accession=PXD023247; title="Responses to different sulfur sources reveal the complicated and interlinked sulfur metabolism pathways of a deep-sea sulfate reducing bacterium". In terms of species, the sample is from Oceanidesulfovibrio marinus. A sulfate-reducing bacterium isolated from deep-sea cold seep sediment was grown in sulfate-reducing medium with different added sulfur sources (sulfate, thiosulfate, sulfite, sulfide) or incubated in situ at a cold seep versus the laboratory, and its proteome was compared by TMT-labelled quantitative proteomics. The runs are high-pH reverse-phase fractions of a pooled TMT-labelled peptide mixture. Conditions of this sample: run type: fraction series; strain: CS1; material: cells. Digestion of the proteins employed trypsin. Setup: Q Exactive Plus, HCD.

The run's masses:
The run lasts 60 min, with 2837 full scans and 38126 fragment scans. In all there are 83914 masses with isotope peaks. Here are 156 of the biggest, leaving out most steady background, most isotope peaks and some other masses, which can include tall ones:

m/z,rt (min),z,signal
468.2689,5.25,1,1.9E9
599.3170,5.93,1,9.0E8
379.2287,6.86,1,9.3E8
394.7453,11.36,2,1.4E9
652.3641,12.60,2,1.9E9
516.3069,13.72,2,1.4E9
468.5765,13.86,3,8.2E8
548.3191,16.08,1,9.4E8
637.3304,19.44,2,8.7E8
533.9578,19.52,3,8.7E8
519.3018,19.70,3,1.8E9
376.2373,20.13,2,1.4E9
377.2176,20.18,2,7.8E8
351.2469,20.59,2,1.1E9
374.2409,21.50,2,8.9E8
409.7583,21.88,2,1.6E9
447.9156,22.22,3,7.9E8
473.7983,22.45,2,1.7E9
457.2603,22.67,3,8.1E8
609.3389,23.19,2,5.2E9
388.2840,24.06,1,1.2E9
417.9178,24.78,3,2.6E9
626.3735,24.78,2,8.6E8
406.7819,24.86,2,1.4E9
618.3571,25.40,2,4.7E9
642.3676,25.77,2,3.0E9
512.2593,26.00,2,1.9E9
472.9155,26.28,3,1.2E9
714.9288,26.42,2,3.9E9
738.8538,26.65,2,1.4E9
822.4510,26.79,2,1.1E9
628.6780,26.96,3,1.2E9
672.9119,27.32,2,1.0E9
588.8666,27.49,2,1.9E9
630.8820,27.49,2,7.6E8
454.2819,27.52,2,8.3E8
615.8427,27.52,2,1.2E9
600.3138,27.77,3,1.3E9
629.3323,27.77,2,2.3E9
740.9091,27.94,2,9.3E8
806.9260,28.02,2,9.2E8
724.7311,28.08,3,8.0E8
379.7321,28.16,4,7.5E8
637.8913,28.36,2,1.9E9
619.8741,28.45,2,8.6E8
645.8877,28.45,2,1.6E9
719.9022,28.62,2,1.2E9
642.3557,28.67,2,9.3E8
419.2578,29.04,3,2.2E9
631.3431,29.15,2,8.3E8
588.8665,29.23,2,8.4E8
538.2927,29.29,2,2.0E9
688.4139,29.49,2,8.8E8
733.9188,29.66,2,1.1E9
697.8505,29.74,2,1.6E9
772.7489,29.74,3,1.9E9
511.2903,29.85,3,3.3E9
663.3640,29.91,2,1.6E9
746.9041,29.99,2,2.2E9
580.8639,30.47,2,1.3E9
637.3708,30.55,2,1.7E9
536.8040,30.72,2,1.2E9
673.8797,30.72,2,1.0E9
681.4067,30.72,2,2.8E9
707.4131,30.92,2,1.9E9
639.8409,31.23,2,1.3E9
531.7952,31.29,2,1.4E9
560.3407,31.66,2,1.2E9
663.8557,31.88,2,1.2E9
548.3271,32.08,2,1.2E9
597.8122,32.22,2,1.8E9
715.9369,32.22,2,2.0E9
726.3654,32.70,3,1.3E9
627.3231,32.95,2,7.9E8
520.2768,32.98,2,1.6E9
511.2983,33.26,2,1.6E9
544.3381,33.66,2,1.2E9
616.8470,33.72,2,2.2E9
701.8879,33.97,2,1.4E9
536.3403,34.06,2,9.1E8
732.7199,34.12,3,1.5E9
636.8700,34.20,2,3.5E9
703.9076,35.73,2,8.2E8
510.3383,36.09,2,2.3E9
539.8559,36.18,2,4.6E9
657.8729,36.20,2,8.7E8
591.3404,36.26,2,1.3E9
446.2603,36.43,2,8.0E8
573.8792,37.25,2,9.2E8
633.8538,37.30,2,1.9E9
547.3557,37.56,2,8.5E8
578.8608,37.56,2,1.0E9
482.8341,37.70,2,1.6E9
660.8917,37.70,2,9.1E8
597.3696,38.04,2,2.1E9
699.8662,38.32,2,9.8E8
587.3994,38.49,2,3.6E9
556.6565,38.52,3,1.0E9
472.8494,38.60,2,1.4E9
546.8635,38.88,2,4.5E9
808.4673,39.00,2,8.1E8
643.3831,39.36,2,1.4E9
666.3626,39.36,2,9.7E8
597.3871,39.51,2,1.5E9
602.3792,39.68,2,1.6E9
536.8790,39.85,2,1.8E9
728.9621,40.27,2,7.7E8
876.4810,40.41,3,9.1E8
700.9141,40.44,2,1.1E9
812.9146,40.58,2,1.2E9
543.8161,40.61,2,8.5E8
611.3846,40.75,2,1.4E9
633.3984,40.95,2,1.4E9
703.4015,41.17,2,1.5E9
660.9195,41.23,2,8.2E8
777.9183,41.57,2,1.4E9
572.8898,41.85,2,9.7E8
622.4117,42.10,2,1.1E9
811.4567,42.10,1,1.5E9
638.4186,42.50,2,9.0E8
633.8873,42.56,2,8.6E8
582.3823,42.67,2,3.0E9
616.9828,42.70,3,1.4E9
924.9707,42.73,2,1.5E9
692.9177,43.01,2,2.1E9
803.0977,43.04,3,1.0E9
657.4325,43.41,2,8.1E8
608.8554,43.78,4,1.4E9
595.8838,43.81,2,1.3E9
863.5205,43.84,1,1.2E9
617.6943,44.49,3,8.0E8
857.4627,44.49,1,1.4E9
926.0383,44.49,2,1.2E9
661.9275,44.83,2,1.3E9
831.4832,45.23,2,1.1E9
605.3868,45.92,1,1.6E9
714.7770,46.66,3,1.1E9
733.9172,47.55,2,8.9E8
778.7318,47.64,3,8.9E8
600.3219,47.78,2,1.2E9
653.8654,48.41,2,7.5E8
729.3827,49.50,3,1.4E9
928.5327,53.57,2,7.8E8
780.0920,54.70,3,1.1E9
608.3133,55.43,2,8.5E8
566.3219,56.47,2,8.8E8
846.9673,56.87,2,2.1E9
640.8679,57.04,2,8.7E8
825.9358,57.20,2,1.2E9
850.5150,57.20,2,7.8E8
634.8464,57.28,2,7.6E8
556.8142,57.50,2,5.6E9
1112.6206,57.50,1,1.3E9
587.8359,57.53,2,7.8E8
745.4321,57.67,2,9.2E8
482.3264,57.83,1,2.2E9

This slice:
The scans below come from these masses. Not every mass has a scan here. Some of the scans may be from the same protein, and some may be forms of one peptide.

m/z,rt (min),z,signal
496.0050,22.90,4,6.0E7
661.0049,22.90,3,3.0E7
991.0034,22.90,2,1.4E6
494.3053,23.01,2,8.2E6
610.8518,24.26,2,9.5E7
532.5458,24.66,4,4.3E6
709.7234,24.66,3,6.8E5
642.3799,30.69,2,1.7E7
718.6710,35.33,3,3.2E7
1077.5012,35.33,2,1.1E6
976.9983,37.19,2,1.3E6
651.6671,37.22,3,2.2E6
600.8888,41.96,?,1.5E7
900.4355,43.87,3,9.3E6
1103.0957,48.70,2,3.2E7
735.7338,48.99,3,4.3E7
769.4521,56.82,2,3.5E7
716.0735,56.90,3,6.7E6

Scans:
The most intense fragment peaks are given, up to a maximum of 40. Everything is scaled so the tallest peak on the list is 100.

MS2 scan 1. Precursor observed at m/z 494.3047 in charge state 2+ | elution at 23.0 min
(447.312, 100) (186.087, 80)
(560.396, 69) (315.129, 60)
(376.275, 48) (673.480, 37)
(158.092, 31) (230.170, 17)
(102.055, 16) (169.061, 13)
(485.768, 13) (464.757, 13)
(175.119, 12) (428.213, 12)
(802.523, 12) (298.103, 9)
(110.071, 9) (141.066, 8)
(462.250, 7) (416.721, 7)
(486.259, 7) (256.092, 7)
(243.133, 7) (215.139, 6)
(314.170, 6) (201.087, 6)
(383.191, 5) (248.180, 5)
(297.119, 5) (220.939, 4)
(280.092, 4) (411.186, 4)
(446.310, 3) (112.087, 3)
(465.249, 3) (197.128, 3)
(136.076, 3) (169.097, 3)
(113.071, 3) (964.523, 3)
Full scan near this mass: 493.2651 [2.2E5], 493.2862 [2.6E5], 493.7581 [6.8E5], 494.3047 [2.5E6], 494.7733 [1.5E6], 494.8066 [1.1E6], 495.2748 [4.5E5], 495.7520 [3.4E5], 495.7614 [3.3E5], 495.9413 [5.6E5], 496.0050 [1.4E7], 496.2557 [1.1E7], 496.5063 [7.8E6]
Labelled peaks:
y1+ 376.275
y2+ 447.312
y3+ 560.396
y4+ 673.480
y5+ 802.523
b2+ 186.087
b3+ 315.129
b4+ 428.213
b2-NH3+ 169.061
b3-H2O+ 297.119
b3-NH3+ 298.103
b4-NH3+ 411.186
a2+ 158.092
internal AE 201.087
internal EL-CO 215.139
internal EL 243.133
internal AEL 314.170
Imm-E 102.055
cleaved tag 230.170
Putative IDs:
1) NAELLAK(tmt) | confident, 99%
Protein: Malate synthase G (glcB, A0ABX6NK01)

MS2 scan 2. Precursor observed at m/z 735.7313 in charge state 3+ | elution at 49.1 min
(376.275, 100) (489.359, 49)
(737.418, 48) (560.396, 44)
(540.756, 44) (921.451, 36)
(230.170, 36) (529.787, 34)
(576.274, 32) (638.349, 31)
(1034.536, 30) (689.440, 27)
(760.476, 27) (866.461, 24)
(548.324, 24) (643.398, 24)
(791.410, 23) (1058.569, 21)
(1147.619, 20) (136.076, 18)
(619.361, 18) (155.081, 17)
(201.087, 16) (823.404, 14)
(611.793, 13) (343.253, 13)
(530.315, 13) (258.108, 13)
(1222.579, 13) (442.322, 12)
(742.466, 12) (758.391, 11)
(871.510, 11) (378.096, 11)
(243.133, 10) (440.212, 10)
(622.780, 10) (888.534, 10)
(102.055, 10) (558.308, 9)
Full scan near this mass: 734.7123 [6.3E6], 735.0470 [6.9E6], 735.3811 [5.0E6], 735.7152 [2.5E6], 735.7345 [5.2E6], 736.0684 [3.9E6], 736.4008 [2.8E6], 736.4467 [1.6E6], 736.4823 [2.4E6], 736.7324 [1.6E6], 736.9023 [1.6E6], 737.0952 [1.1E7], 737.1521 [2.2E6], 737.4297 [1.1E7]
Labelled peaks:
y1+ 376.275
y3+ 548.324
y4+ 619.361
y6+ 791.410
y9+ 1058.569
y9++ 529.787
b1+ 343.253
b5+ 758.391
b6+ 921.451
b7+ 1034.536
b8+ 1147.619
y3-H2O+ 530.315
internal PGLGD 440.212
Imm-E 102.055
Imm-Y 136.076
cleaved tag 230.170
Putative IDs:
1) (tmt)-LNEN(deam)GYILPGLGDAGDK(tmt) | fairly confident, 90%
2) (tmt)-LN(deam)ENGYILPGLGDAGDK(tmt) | doubtful, 5%
The doubt is over which residue is modified.
Protein: Uracil phosphoribosyltransferase (upp, A0A6P1ZEZ9)

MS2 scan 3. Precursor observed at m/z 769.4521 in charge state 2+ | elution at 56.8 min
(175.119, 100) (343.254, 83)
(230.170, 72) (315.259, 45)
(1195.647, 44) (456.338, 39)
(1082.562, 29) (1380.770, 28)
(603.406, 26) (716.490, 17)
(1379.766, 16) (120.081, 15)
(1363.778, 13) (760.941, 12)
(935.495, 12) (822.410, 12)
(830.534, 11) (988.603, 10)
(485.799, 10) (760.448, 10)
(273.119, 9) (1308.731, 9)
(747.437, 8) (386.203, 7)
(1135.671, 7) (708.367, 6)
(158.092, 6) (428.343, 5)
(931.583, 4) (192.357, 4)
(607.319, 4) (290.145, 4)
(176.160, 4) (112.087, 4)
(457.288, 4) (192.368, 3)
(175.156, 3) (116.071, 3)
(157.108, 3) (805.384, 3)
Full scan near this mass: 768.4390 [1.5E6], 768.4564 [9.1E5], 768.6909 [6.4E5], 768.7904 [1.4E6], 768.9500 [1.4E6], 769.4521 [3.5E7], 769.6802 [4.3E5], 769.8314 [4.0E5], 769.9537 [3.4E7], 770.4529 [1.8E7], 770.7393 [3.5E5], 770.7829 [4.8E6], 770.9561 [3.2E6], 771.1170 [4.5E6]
Labelled peaks:
y1+ 175.119
y2+ 290.145
y5+ 607.319
y6+ 708.367
y7+ 822.410
y8+ 935.495
y9+ 1082.562
y10+ 1195.647
b1+ 343.254
b2+ 456.338
b3+ 603.406
b4+ 716.490
b5+ 830.534
b6+ 931.583
b7+ 988.603
b8+ 1135.671
b10+ 1363.778
y1-H2O+ 157.108
y1-NH3+ 158.092
y2-NH3+ 273.119
y3-NH3+ 386.203
y7-NH3+ 805.384
a1+ 315.259
a2+ 428.343
precursor-H2O++ 760.448
precursor-NH3++ 760.941
Imm-R-NH3 112.087
Imm-F 120.081
cleaved tag 230.170
Putative IDs:
1) (tmt)-IIFINTGFLDR | confident, 99%
Protein: Malate synthase G (glcB, A0ABX6NK01)

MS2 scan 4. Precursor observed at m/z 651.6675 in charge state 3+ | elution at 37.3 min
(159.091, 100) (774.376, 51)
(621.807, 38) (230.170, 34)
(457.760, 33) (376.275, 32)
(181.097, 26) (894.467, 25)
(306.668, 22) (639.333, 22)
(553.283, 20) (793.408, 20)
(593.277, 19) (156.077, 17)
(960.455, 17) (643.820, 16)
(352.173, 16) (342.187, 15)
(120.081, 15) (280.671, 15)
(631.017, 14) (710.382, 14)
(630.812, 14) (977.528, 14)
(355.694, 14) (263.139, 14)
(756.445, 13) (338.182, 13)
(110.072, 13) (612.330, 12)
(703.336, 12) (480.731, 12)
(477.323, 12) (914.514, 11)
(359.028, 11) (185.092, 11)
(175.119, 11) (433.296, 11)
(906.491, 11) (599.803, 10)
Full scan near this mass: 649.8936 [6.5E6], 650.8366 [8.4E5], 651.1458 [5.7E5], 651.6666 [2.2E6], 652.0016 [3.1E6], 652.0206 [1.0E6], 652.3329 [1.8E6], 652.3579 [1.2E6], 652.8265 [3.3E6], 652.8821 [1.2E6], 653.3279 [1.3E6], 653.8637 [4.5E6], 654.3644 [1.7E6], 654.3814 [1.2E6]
Labelled peaks:
y1+ 156.077
y7+ 710.382
y7++ 355.694
y9+ 894.467
b5+ 703.336
b6+ 774.376
b7+ 960.455
Imm-H 110.072
Imm-W 159.091
cleaved tag 230.170
Putative IDs:
1) (tmt)-AGANC(cam)AWVPSPTAATLH | fairly confident, 90%
Protein: Malate synthase G (glcB, A0ABX6NK01)

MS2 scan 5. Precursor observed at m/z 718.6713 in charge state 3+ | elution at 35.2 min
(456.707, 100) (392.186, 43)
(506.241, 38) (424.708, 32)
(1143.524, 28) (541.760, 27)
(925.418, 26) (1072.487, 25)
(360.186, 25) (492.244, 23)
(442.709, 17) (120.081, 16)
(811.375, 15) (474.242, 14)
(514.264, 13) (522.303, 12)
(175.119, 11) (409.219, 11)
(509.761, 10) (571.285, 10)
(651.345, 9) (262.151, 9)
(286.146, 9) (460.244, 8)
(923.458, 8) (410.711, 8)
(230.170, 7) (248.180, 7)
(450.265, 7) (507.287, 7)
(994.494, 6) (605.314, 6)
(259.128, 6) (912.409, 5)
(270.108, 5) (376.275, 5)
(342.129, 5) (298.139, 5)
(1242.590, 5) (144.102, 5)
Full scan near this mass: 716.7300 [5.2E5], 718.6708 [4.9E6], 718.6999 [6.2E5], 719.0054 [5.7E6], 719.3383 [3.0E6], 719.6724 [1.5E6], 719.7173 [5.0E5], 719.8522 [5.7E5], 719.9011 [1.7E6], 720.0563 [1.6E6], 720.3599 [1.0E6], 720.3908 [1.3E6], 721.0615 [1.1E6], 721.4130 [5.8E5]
Labelled peaks:
y1+ 175.119
y2+ 262.151
y3+ 409.219
y4+ 522.303
y5+ 651.345
y6+ 811.375
y7+ 925.418
y8+ 1072.487
y9+ 1143.524
y10+ 1242.590
b2+ 514.264
b3+ 571.285
b3++ 286.146
b5++ 392.186
b6+ 912.409
b6++ 456.707
b7++ 506.241
b8++ 541.760
b2-CH4SO+ 450.265
b3-CH4SO+ 507.287
internal GPD 270.108
internal PDE 342.129
Imm-F 120.081
cleaved tag 230.170
Putative IDs:
1) (tmt)-M(ox)HGPDEVAFNC(cam)ELFSR | confident, 99%
Protein: Malate synthase G (glcB, A0ABX6NK01)

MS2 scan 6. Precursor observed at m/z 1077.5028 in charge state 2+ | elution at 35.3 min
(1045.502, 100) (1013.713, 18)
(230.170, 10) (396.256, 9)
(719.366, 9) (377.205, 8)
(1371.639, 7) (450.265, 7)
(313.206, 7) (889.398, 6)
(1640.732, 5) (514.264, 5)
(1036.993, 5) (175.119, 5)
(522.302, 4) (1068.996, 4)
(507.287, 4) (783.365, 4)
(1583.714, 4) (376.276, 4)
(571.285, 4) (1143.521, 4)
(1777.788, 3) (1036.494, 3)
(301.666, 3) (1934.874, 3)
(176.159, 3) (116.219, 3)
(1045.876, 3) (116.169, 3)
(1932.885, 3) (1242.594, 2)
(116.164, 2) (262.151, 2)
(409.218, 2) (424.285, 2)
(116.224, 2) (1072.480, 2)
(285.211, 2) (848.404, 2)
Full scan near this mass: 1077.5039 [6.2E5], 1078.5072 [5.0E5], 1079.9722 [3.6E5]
Same neutral mass as scan 5, at another charge and at about the same time. The peaks in common include scan 5's b3+, y1+, y2+, y3+, y4+, y8+, y9+ and y10+.
Labelled peaks:
y1+ 175.119
y2+ 262.151
y3+ 409.218
y4+ 522.302
y8+ 1072.480
y9+ 1143.521
y10+ 1242.594
y11+ 1371.639
y13+ 1583.714
y14+ 1640.732
y15+ 1777.788
y15++ 889.398
b1+ 377.205
b2+ 514.264
b3+ 571.285
b5+ 783.365
b2-CH4SO+ 450.265
b3-CH4SO+ 507.287
b5-CH4SO+ 719.366
b6-CH4SO+ 848.404
precursor-CH4SO++ 1045.502
precursor-NH3++ 1068.996
cleaved tag 230.170
Putative IDs:
1) (tmt)-M(ox)HGPDEVAFNC(cam)ELFSR | confident, 99%
Protein: Malate synthase G (glcB, A0ABX6NK01)

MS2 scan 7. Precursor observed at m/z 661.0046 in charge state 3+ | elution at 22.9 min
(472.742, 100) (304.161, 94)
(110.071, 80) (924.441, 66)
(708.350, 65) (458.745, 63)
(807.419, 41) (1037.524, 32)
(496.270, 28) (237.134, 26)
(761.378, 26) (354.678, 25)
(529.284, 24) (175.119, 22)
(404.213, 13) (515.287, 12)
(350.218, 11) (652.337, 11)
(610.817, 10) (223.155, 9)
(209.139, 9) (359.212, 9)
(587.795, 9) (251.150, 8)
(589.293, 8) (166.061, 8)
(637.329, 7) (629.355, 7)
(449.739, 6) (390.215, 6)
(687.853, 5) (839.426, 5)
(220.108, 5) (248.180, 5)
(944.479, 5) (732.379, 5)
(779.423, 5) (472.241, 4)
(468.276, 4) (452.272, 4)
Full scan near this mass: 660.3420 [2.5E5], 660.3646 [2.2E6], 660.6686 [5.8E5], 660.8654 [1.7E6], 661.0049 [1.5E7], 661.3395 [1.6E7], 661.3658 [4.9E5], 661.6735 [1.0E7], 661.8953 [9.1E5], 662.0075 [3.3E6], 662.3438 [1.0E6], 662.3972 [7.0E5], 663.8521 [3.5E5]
Labelled peaks:
y1+ 175.119
y2+ 304.161
y5+ 589.293
y7+ 761.378
y8+ 924.441
y9+ 1037.524
y10++ 587.795
y11++ 637.329
b1+ 359.212
b2+ 496.270
b4+ 708.350
b4++ 354.678
b5+ 807.419
b5++ 404.213
b6+ 944.479
b6++ 472.742
b7++ 529.284
b8++ 610.817
b11++ 732.379
b13++ 839.426
b9-H2O++ 652.337
b10-H2O++ 687.853
a2+ 468.276
a5+ 779.423
internal VH-CO 209.139
internal HI-CO 223.155
internal VH 237.134
internal HI 251.150
internal VHI 350.218
Imm-H 110.071
Putative IDs:
1) (tmt)-EHPDVHIYTAAVDER | confident, 99%
Protein: Uracil phosphoribosyltransferase (upp, A0A6P1ZEZ9)

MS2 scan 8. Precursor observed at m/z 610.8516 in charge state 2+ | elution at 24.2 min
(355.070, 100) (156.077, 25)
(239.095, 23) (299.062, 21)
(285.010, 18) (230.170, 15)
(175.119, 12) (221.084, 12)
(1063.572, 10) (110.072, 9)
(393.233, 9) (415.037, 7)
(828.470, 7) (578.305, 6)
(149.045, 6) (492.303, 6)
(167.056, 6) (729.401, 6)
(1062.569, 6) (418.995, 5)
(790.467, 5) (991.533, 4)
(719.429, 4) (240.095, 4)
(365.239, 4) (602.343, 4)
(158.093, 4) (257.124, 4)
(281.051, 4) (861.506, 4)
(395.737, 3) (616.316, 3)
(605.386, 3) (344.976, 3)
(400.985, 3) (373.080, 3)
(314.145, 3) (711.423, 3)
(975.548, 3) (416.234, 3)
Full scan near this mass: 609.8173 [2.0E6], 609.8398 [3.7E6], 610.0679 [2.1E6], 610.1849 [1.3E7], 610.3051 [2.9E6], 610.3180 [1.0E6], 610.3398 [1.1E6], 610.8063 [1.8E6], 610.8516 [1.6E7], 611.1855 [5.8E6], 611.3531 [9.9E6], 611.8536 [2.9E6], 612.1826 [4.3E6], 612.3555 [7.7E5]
Labelled peaks:
y1+ 175.119
y6+ 616.316
y7+ 729.401
y8+ 828.470
b1+ 393.233
b2+ 492.303
b3+ 605.386
b4+ 719.429
b5+ 790.467
b6+ 861.506
b7+ 975.548
y1-NH3+ 158.093
a1+ 365.239
precursor-NH3++ 602.343
cleaved tag 230.170
Putative IDs:
1) (tmt)-YVLNAANAR | confident, 99%
Protein: Malate synthase G (glcB, A0ABX6NK01)

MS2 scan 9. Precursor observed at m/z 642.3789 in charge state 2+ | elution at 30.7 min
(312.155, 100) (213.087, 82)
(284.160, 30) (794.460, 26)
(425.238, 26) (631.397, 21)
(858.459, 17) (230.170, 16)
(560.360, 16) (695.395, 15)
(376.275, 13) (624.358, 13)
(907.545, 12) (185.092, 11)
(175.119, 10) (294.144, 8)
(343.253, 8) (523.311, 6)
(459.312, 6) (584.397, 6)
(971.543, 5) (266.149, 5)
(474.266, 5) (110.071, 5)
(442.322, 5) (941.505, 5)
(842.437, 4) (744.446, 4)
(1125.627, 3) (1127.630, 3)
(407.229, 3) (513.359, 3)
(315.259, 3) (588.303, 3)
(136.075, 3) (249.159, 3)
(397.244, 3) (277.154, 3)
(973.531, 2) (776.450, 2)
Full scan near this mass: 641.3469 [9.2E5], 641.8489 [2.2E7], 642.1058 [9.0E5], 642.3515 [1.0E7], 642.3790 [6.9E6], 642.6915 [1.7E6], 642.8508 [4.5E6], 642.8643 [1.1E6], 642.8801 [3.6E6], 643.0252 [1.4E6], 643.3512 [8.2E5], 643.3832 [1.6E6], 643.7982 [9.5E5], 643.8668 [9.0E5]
Labelled peaks:
y1+ 175.119
y4+ 474.266
y8+ 842.437
y9+ 941.505
b1+ 343.253
b2+ 442.322
b3+ 513.359
b4+ 584.397
a1+ 315.259
cleaved tag 230.170
Putative IDs:
1) (tmt)-LVAAPEGIER | fairly confident, 90%
Protein: Uracil phosphoribosyltransferase (upp, A0A6P1ZEZ9)

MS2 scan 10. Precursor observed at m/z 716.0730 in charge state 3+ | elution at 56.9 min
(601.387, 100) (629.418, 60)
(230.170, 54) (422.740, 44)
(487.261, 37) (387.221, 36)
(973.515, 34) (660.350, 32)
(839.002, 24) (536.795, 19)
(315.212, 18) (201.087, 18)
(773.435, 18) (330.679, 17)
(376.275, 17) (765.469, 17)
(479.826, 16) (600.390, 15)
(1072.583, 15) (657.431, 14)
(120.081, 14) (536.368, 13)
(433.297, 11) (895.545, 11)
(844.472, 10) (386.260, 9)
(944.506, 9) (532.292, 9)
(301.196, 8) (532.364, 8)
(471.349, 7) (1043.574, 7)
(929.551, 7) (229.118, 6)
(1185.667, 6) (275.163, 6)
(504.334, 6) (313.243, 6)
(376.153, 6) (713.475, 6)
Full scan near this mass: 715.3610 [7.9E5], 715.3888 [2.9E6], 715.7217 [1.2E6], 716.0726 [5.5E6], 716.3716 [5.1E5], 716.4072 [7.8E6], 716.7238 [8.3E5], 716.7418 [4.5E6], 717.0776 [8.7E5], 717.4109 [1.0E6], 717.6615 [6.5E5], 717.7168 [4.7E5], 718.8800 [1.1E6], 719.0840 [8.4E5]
Labelled peaks:
y1+ 376.275
y3+ 532.364
y4+ 629.418
y4++ 315.212
b8+ 944.506
b9+ 1043.574
y7-NH3+ 973.515
y7-NH3++ 487.261
y9-NH3+ 1185.667
internal LDM(ox) 376.153
cleaved tag 230.170
Putative IDs:
1) (tmt)-AGIGMLDGVLDM(ox)VPGVK(tmt) | fairly confident, 90%
Protein: Uracil phosphoribosyltransferase (upp, A0A6P1ZEZ9)
Probably co-isolated: (tmt)-SSQQLAEVLFTDLELK(tmt)PAGK(tmt), 4+, precursor 716.17. Ions: y2+ 433.297, y3+ 504.334, b3+ 532.292, y4+ 601.387, b4+ 660.350, b5+ 773.435, b6+ 844.472, b8+ 1072.583

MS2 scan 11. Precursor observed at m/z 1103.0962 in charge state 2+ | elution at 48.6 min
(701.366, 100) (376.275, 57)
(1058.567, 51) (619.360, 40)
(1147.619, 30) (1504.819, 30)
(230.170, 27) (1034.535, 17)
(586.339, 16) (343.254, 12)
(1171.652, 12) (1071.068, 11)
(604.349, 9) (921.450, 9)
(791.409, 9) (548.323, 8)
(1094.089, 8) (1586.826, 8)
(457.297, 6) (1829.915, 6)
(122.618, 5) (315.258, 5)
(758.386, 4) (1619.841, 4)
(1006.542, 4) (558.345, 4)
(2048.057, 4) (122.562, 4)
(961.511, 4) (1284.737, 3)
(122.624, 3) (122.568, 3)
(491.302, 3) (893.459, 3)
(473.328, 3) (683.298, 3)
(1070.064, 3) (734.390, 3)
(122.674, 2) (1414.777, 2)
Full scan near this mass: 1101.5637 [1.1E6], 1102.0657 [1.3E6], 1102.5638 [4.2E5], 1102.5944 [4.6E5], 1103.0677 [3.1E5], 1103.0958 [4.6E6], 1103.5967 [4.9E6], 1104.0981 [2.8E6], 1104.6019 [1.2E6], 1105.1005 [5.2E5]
Same neutral mass as scan 2, at another charge and at about the same time. Recurring here: that scan's b6+, b7+, b8+, y1+, y3+, y4+, y6+ and y9+.
Labelled peaks:
y1+ 376.275
y2+ 491.302
y3+ 548.323
y4+ 619.360
y5+ 734.390
y6+ 791.409
y8+ 961.511
y9+ 1058.567
y10+ 1171.652
y11+ 1284.737
y13+ 1504.819
y14+ 1619.841
b1+ 343.254
b2+ 457.297
b3+ 586.339
b4+ 701.366
b5+ 758.386
b6+ 921.450
b7+ 1034.535
b8+ 1147.619
b11+ 1414.777
b13+ 1586.826
b16+ 1829.915
a1+ 315.258
a3+ 558.345
a6+ 893.459
a7+ 1006.542
precursor-H2O++ 1094.089
cleaved tag 230.170
Putative IDs:
1) (tmt)-LNEN(deam)GYILPGLGDAGDK(tmt) | confident, 99%
Protein: Uracil phosphoribosyltransferase (upp, A0A6P1ZEZ9)

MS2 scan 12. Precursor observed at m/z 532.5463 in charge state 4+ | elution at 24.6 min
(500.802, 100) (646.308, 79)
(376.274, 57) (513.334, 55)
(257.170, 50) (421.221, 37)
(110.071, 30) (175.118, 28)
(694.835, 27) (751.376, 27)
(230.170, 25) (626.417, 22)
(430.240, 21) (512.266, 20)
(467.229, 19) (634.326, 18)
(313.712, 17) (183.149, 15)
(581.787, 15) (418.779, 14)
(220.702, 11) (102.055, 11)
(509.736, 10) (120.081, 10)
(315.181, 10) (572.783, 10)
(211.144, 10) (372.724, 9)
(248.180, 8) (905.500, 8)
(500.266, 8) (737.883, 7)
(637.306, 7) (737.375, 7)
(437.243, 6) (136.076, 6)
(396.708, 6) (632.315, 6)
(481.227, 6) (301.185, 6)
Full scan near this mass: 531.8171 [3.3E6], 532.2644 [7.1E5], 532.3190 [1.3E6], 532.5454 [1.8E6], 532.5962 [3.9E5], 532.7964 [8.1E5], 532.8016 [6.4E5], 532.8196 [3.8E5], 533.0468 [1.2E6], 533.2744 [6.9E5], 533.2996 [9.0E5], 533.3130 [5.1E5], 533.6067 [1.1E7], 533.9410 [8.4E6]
Labelled peaks:
y1+ 376.274
y2+ 513.334
y2++ 257.170
y3+ 626.417
y3++ 313.712
y5++ 418.779
b4++ 315.181
b6++ 421.221
b9++ 581.787
b10++ 646.308
b11++ 694.835
b12++ 751.376
b9-H2O++ 572.783
b10-H2O++ 637.306
internal PI-CO 183.149
internal PI 211.144
Imm-E 102.055
Imm-H 110.071
Imm-Y 136.076
cleaved tag 230.170
Putative IDs:
1) (tmt)-GRGEPN(deam)GYTEPILHK(tmt) | confident, 98%
Protein: Malate synthase G (glcB, A0ABX6NK01)

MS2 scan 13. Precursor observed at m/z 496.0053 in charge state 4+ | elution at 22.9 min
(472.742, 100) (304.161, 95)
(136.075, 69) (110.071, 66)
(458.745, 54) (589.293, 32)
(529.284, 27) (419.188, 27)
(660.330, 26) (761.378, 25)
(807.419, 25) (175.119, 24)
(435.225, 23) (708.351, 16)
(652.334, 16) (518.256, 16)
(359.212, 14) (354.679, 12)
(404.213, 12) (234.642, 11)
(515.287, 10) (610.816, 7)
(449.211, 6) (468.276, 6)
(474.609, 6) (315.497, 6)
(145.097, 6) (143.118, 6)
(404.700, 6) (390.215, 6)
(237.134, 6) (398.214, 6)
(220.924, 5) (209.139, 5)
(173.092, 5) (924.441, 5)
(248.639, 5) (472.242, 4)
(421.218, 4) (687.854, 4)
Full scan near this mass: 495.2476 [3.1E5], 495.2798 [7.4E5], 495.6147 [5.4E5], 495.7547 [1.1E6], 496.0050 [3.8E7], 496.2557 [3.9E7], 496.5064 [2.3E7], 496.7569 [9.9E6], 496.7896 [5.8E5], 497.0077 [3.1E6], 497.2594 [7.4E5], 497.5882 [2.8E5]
The same neutral mass as scan 7, at another charge and at about the same time. The peaks in common include that scan's b6++, b7++, b8++, y1+, y2+, y5+, y7+ and y8+.
Labelled peaks:
y1+ 175.119
y2+ 304.161
y3+ 419.188
y4+ 518.256
y5+ 589.293
y6+ 660.330
y7+ 761.378
y8+ 924.441
b1+ 359.212
b2++ 248.639
b4+ 708.351
b4++ 354.679
b5+ 807.419
b5++ 404.213
b6++ 472.742
b6+++ 315.497
b7++ 529.284
b8++ 610.816
b9-H2O++ 652.334
b10-H2O++ 687.854
a2+ 468.276
internal TA-CO 145.097
internal TA 173.092
internal VH-CO 209.139
internal VH 237.134
internal HPDV 449.211
Imm-H 110.071
Imm-Y 136.075
Putative IDs:
1) (tmt)-EHPDVHIYTAAVDER | confident, 99%
Protein: Uracil phosphoribosyltransferase (upp, A0A6P1ZEZ9)

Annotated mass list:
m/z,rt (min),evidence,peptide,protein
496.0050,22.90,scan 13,(tmt)-EHPDVHIYTAAVDER,upp
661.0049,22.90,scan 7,(tmt)-EHPDVHIYTAAVDER,upp
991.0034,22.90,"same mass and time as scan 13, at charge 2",(tmt)-EHPDVHIYTAAVDER,upp
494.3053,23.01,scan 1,NAELLAK(tmt),glcB
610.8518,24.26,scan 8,(tmt)-YVLNAANAR,glcB
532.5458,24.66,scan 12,(tmt)-GRGEPN(deam)GYTEPILHK(tmt),glcB
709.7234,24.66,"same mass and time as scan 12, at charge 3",(tmt)-GRGEPN(deam)GYTEPILHK(tmt),glcB
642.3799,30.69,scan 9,(tmt)-LVAAPEGIER,upp
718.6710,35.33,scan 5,(tmt)-M(ox)HGPDEVAFNC(cam)ELFSR,glcB
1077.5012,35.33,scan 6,(tmt)-M(ox)HGPDEVAFNC(cam)ELFSR,glcB
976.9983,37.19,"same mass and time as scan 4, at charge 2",(tmt)-AGANC(cam)AWVPSPTAATLH,glcB
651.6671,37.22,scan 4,(tmt)-AGANC(cam)AWVPSPTAATLH,glcB
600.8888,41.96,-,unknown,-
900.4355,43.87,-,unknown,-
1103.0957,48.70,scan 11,(tmt)-LNEN(deam)GYILPGLGDAGDK(tmt),upp
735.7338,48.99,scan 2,(tmt)-LNEN(deam)GYILPGLGDAGDK(tmt) (site uncertain),upp
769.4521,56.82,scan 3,(tmt)-IIFINTGFLDR,glcB
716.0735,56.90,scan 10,(tmt)-AGIGMLDGVLDM(ox)VPGVK(tmt),upp

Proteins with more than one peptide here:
- Scans 1, 3, 4, 5, 6, 8 and 12: 6 peptides of Malate synthase G (glcB, A0ABX6NK01). These scans cover residues 48-54, 124-132, 399-414, 452-462, 534-550 and 701-715 of its 727 residues.
- Scans 2, 7, 9, 10, 11 and 13: 4 peptides of Uracil phosphoribosyltransferase (upp, A0A6P1ZEZ9). These scans cover residues 78-94, 158-167 and 171-202 of its 207 residues.